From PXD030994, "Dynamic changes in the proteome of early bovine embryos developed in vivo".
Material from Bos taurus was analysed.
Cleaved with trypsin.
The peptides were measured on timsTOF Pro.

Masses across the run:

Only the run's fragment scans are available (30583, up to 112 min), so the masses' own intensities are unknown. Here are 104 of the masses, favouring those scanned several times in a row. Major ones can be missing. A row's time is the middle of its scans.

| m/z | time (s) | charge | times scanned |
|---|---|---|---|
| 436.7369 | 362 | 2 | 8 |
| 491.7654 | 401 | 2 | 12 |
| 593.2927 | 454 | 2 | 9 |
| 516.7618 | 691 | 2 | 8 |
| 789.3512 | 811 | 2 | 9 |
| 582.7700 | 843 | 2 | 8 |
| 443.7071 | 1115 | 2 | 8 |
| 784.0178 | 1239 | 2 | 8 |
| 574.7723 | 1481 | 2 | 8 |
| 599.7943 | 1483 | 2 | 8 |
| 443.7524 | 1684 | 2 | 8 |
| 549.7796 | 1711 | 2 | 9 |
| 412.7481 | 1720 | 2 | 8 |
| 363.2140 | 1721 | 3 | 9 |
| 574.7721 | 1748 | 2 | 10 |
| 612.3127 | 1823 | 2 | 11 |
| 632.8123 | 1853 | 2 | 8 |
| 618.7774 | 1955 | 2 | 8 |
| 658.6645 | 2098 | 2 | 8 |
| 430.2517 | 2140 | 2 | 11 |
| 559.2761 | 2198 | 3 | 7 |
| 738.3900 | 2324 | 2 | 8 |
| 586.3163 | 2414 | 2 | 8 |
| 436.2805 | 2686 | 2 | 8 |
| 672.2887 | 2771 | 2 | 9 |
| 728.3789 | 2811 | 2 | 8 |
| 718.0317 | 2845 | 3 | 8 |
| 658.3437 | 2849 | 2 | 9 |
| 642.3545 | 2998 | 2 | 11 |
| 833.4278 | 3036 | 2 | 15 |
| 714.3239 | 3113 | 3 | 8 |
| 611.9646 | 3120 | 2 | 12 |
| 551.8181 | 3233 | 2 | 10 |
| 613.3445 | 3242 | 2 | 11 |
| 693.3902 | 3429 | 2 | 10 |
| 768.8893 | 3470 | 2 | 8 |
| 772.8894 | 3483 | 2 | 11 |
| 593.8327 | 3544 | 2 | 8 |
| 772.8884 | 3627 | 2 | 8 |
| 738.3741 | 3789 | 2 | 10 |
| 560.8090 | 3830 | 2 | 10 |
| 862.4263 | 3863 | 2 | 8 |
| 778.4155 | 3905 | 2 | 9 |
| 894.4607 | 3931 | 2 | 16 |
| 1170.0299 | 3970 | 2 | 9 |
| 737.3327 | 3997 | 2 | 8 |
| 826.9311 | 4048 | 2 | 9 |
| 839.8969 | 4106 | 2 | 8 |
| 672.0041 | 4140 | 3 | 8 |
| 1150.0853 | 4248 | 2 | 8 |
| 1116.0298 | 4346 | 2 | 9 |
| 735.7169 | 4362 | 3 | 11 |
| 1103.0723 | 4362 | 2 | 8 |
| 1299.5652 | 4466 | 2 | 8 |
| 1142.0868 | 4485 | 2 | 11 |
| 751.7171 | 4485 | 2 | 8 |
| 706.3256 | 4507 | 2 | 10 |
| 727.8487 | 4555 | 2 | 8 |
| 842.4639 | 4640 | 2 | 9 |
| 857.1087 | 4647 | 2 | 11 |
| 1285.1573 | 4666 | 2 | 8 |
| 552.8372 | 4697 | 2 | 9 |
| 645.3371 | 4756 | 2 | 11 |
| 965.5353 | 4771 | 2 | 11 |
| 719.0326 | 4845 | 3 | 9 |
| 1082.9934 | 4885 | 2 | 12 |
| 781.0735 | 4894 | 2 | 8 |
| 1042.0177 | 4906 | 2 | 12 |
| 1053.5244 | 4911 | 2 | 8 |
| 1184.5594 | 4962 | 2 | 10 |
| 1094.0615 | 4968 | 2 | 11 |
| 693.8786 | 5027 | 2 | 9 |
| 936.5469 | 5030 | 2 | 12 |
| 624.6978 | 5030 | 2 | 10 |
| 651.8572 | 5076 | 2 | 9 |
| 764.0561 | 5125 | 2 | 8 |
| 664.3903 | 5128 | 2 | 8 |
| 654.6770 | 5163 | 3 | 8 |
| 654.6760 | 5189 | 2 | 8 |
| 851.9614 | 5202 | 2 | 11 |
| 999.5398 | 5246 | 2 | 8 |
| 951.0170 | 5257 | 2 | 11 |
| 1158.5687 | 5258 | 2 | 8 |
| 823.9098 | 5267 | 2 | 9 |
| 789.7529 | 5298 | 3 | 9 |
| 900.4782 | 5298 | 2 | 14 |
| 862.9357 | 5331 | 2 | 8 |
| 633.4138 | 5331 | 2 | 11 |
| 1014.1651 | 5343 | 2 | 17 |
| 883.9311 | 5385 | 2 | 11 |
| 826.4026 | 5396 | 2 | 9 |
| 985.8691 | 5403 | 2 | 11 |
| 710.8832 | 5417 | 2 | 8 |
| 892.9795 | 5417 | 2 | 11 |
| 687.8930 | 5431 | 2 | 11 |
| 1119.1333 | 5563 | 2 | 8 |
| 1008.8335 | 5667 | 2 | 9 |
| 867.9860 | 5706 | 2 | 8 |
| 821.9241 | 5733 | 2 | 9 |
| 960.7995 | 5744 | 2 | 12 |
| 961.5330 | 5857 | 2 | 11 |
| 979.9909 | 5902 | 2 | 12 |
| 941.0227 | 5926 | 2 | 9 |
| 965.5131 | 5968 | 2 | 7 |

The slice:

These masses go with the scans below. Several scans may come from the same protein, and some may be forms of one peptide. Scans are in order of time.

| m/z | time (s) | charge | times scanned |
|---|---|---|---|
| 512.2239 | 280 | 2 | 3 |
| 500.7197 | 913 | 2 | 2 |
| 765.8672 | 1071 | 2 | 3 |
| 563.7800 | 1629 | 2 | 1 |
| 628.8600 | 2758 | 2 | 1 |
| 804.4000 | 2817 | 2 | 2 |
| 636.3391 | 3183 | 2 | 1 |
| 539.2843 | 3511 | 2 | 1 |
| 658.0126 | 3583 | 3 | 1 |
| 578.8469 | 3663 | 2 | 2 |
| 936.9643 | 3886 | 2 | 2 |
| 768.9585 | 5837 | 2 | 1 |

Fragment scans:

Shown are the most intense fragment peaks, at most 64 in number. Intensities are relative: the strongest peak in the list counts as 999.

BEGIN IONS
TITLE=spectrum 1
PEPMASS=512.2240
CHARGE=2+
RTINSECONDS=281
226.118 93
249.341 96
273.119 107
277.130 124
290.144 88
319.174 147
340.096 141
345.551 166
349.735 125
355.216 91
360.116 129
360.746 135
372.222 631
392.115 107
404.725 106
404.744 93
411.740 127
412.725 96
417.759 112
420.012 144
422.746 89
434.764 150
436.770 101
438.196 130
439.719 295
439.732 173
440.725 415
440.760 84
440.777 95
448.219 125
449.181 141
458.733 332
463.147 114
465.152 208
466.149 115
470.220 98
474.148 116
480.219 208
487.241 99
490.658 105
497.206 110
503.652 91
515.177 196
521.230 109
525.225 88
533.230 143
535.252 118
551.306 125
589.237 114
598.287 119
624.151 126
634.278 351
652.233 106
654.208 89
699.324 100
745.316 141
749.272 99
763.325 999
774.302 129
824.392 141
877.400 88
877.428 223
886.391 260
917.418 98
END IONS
Potential peptides: {"M[Oxidation]LEM[Oxidation]DPQK": "99%"}
Protein: Acetyl-CoA acetyltransferase, mitochondrial (ACAT1, Q29RZ0)
Peaks accounted for: 372.22 is y3, 470.22 is y4-17, 487.24 is y4, 634.28 is y5, 652.23 is b5, 699.32 is y6-64, 745.32 is y6-18, 749.27 is b6, 763.33 is y6

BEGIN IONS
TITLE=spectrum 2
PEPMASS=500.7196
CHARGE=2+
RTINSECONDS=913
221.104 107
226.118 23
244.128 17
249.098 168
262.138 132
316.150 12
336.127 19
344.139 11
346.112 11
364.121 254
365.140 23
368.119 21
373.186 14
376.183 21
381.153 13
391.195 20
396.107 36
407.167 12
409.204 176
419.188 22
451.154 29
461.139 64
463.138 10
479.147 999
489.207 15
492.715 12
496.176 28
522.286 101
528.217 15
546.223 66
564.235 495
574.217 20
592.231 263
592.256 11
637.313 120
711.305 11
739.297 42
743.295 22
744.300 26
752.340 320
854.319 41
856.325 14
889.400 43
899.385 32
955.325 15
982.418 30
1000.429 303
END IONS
Potential peptides: no reliable match

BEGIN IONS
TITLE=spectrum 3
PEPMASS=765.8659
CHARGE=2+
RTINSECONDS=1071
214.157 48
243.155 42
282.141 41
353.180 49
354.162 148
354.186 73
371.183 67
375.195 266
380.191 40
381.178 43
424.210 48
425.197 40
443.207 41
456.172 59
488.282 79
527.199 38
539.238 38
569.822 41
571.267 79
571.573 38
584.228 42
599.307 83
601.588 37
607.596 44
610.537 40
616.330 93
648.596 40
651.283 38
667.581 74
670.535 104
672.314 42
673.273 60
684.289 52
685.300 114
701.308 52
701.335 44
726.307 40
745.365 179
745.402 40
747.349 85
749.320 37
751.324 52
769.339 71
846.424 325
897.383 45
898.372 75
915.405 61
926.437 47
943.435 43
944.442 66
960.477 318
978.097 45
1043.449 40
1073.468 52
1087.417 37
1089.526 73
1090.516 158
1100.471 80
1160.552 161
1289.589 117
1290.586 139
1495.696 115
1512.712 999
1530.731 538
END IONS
Potential peptides: {"QLEAENTEQINNK": "99%"}
Protein: Protein FAM114A2 (FAM114A1, Q2T9N1)
Peaks accounted for: 214.16 is a2, 353.18 is b3-18, 354.16 is b3-17, 371.18 is b3, 375.20 is y3, 424.21 is b4-18, 425.20 is b4-17, 488.28 is y4, 571.27 is b5, 599.31 is y5-17, 616.33 is y5, 685.30 is b6, 745.37 is y6, 769.34 is b7-17, 846.42 is y7, 897.38 is b8-18, 898.37 is b8-17, 915.41 is b8, 943.44 is y8-17, 960.48 is y8, 1043.45 is b9, 1089.53 is y9, 1160.55 is y10, 1289.59 is y11, 1290.59 is y11 isotope, 1530.73 is precursor

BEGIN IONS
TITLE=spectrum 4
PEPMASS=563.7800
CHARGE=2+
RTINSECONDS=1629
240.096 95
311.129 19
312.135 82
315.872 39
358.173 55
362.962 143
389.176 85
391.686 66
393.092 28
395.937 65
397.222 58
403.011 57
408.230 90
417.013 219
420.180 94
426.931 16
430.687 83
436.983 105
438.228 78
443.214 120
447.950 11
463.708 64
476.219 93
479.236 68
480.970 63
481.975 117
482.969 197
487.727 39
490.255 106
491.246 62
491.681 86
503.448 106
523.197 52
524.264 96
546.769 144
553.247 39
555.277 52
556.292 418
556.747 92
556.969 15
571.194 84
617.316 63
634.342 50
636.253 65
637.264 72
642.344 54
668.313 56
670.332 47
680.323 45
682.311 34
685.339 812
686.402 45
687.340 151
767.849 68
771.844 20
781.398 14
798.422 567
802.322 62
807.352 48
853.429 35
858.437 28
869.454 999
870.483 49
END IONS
Potential peptides: {"EQALELMHR": "99%"}
Protein: Biotinidase (BTD, A6QQ07)
Peaks accounted for: 240.10 is b2-18, 311.13 is b3-18, 443.21 is y3, 490.26 is y8-18^2+, 556.29 is y4, 668.31 is y5-17, 685.34 is y5, 781.40 is y6-17, 798.42 is y6, 869.45 is y7

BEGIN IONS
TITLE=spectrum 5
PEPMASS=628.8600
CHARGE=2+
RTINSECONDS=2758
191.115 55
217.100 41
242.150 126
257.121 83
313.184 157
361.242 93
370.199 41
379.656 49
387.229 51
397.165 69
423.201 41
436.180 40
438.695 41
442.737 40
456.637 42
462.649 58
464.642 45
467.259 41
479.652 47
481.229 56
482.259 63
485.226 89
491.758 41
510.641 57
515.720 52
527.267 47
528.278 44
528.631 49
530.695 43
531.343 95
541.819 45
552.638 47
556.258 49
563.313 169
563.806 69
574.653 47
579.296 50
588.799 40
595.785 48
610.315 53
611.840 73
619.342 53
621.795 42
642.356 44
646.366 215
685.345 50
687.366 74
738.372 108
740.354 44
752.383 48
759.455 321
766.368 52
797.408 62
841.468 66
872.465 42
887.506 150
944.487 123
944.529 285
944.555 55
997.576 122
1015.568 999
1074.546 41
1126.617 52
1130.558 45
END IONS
Potential peptides: {"IQAGQIDAVTLK": "99%"}
Protein: Melanotransferrin (MELTF, E1BG25)
Peaks accounted for: 242.15 is b2, 257.12 is internal QAG, 313.18 is b3, 361.24 is y3, 370.20 is b4, 481.23 is b5-17, 531.34 is y5, 563.31 is y11-18^2+, 563.81 is y11-17^2+, 646.37 is y6, 759.46 is y7, 797.41 is b8, 887.51 is y8, 944.53 is y9, 997.58 is y10-18, 1015.57 is y10, 1126.62 is y11-17

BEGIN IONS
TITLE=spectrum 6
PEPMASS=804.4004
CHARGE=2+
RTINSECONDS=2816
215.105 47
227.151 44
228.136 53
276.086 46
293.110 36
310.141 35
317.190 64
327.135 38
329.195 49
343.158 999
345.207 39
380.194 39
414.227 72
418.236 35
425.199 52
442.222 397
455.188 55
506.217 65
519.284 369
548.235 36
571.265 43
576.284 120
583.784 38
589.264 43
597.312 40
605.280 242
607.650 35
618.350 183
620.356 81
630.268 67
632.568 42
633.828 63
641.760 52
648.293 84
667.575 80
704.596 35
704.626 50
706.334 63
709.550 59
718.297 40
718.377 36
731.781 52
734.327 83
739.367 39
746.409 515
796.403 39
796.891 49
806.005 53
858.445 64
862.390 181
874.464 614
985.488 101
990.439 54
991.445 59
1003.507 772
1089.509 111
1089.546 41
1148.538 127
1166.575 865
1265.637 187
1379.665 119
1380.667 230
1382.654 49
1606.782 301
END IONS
Potential peptides: {"NLDVYEQQVTTAAR": "99%"}
Protein: Biotinidase (BTD, A6QQ07)
Peaks accounted for: 228.14 is b2, 293.11 is internal YE, 317.19 is y3, 343.16 is b3, 418.24 is y4, 425.20 is b4-17, 442.22 is b4, 519.28 is y5, 583.78 is y10^2+, 605.28 is b5, 618.35 is y6, 706.33 is a6, 734.33 is b6, 746.41 is y7, 862.39 is b7, 874.46 is y8, 985.49 is y9-18, 990.44 is b8, 991.45 is b8 isotope, 1003.51 is y9, 1089.51 is b9, 1166.58 is y10, 1265.64 is y11, 1380.67 is y12

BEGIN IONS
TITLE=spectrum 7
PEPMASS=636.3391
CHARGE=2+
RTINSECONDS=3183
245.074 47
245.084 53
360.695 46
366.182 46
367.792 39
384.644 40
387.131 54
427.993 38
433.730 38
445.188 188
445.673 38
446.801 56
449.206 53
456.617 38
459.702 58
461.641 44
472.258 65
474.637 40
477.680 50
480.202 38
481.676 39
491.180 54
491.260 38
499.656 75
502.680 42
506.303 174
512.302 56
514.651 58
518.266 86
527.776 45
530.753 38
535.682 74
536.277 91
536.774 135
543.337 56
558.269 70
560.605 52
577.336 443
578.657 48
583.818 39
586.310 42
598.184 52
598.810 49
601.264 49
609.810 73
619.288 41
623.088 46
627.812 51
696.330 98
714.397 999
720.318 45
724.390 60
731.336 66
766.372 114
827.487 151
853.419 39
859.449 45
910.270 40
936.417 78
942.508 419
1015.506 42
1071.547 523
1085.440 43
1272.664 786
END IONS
Potential peptides: {"SIEDIHAFAIR": "99%"}
Protein: Protein FAM114A2 (FAM114A1, Q2T9N1)
Peaks accounted for: 245.07 is internal ED, 445.19 is b4, 506.30 is y4, 536.28 is y9^2+, 558.27 is b5, 577.34 is y5, 583.82 is y10-18^2+, 714.40 is y6, 766.37 is b7, 827.49 is y7, 942.51 is y8, 1071.55 is y9

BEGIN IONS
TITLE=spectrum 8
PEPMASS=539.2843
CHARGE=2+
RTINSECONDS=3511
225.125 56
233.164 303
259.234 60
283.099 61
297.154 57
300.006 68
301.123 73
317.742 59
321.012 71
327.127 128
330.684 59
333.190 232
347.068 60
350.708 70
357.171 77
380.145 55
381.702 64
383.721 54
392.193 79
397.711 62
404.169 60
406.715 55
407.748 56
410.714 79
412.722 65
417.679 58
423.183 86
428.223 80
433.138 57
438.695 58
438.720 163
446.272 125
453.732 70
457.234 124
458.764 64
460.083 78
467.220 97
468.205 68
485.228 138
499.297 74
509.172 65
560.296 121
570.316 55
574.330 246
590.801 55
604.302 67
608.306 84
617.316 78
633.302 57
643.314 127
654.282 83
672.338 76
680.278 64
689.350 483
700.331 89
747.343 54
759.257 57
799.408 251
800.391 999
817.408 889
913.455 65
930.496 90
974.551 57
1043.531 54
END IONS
Potential peptides: {"FLQDGALWK": "99%"}
Protein: NADH dehydrogenase [ubiquinone] 1 beta subcomplex subunit 6 (NDUFB6, Q02367)
Peaks accounted for: 233.16 is a2, 333.19 is y2, 357.17 is internal LQD, 428.22 is internal GALW, 446.27 is y3, 457.23 is y8-17^2+, 499.30 is y4-18, 574.33 is y5, 672.34 is y6-17, 689.35 is y6, 799.41 is y7-18, 800.39 is y7-17, 817.41 is y7, 913.46 is b8-18, 930.50 is y8

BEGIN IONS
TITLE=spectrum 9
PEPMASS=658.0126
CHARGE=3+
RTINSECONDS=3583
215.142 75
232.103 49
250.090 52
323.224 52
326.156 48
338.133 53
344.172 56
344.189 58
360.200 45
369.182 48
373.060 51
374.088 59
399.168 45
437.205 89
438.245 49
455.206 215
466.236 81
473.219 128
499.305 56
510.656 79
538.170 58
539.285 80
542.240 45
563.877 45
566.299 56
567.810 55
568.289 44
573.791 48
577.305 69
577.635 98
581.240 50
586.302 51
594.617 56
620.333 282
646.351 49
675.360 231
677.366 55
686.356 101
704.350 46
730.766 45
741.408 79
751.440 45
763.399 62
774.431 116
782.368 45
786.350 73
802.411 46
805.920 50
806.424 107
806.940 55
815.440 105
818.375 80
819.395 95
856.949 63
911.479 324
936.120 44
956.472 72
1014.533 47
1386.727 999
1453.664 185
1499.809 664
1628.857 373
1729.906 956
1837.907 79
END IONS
Potential peptides: {"EITELFSQLHVSSKPEK": "99%"}
Protein: Protein FAM114A2 (FAM114A1, Q2T9N1)
Peaks accounted for: 455.21 is b4-18, 466.24 is internal SQLH, 473.22 is b4, 567.81 is y10-18^2+, 568.29 is b5-18, 577.31 is y15^3+, 577.64 is y15^3+ isotope, 586.30 is b5, 620.33 is y11^2+, 675.36 is y6, 741.41 is y13-18^2+, 774.43 is y7, 805.92 is y14-18^2+, 806.42 is y14-17^2+, 856.95 is y15-17^2+, 911.48 is y8, 1386.73 is y12, 1499.81 is y13, 1628.86 is y14, 1729.91 is y15

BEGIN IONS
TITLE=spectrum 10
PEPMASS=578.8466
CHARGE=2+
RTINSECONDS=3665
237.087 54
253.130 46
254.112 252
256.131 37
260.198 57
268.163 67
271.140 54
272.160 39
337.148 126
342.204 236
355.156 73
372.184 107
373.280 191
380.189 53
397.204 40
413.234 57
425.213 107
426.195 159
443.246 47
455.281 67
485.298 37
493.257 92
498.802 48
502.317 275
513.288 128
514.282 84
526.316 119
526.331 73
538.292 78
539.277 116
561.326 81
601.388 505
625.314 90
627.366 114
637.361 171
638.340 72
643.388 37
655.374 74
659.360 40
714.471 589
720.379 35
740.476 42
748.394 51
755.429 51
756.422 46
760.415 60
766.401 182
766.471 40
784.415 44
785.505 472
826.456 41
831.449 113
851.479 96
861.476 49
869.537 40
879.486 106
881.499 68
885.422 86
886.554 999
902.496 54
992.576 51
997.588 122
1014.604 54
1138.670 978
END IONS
Potential peptides: no confident match

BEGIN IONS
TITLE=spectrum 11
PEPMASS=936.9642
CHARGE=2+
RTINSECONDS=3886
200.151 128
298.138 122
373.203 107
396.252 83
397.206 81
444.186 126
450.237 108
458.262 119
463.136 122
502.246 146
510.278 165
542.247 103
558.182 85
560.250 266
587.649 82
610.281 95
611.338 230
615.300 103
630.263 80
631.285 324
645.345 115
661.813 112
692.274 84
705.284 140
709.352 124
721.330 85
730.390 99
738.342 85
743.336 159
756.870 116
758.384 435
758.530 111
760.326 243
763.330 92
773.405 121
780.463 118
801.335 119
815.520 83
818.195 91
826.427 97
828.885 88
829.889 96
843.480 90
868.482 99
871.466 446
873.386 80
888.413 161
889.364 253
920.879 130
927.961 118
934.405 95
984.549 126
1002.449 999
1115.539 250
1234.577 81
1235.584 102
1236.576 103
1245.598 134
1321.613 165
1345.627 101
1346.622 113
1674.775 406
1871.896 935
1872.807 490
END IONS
Potential peptides: {"VVISETEILEEEEEPK": "99%"}
Protein: Dynein axonemal intermediate chain 1 (DNAI1, Q32KS2)
Peaks accounted for: 373.20 is y3, 502.25 is y4, 611.34 is b6-18, 631.29 is y5, 730.39 is a7, 758.38 is b7, 760.33 is y6, 828.89 is y14-18^2+, 871.47 is b8, 889.36 is y7, 927.96 is precursor-18^2+, 984.55 is b9, 1002.45 is y8, 1115.54 is y9, 1345.63 is y11, 1346.62 is y11 isotope, 1674.78 is y14

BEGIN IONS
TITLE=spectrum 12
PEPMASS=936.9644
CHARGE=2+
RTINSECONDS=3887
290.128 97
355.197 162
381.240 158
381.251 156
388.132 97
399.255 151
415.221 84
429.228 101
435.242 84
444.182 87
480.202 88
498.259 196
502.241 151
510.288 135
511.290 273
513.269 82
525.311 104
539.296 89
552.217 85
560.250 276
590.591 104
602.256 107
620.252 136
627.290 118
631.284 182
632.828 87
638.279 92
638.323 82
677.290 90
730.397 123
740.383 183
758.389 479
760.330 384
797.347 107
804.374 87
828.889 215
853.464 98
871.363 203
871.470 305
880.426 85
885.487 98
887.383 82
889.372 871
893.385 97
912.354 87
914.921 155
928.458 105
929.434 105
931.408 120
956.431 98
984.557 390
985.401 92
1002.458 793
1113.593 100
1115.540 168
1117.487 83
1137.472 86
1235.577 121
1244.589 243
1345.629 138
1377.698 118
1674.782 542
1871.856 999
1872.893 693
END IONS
The same precursor as scan 11 and at about the same time. Shared peaks include scan 11's y4, y5, y6, y7, y8, y9, y11 and y14.
Potential peptides: {"VVISETEILEEEEEPK": "99%"}
Protein: Dynein axonemal intermediate chain 1 (DNAI1, Q32KS2)
Peaks accounted for: 355.20 is y3-18, 381.25 is b4-18, 388.13 is internal EEE, 399.26 is b4, 429.23 is internal VISE, 502.24 is y4, 510.29 is b5-18, 631.28 is y5, 730.40 is a7, 740.38 is b7-18, 758.39 is b7, 760.33 is y6, 828.89 is y14-18^2+, 853.46 is b8-18, 871.36 is y7-18, 871.47 is b8, 889.37 is y7, 928.46 is precursor-17^2+, 984.56 is b9, 1002.46 is y8, 1113.59 is b10, 1115.54 is y9, 1244.59 is y10, 1345.63 is y11, 1674.78 is y14

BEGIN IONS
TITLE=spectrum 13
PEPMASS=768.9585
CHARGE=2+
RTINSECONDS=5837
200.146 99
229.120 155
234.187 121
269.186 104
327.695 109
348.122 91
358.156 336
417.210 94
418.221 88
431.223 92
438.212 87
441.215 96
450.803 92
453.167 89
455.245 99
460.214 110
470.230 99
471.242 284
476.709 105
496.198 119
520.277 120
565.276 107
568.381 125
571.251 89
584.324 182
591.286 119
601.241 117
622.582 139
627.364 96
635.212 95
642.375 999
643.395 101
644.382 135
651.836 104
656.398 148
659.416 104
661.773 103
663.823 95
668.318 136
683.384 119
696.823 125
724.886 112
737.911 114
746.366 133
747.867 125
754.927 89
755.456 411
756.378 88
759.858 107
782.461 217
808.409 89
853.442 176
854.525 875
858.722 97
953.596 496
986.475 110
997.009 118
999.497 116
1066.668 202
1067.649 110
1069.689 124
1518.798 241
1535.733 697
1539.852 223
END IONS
Potential peptides: {"DIELLVVLPGDIIK": "99%"}
Protein: Cordon-bleu WH2 repeat protein like 1 (COBLL1, A0A3Q1NNE9)
Peaks accounted for: 229.12 is b2, 358.16 is b3, 471.24 is b4, 584.32 is b5, 642.38 is y6, 683.38 is b6, 755.46 is y7, 782.46 is b7, 854.53 is y8, 953.60 is y9, 1066.67 is y10

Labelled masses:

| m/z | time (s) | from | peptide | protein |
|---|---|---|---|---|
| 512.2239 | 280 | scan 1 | M[Oxidation]LEM[Oxidation]DPQK | ACAT1 |
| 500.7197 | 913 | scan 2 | unassigned | - |
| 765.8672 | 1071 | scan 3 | QLEAENTEQINNK | FAM114A1 |
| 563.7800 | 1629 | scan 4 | EQALELMHR | BTD |
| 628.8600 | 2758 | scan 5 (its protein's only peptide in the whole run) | IQAGQIDAVTLK | MELTF (rests on one peptide) |
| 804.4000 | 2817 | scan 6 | NLDVYEQQVTTAAR | BTD |
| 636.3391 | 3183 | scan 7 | SIEDIHAFAIR | FAM114A1 |
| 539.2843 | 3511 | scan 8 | FLQDGALWK | NDUFB6 |
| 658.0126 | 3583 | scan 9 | EITELFSQLHVSSKPEK | FAM114A1 |
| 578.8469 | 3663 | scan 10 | unassigned | - |
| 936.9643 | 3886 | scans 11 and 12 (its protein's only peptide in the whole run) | VVISETEILEEEEEPK | DNAI1 (rests on one peptide) |
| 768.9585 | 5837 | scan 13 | DIELLVVLPGDIIK | COBLL1 |

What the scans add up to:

- Scans 3, 7 and 9: 3 peptides of Protein FAM114A2 (FAM114A1, Q2T9N1). These scans cover residues 318-334 and 363-386 of its 500 residues.
- Scans 4 and 6: 2 peptides of Biotinidase (BTD, A6QQ07). These scans cover residues 62-84 of its 525 residues.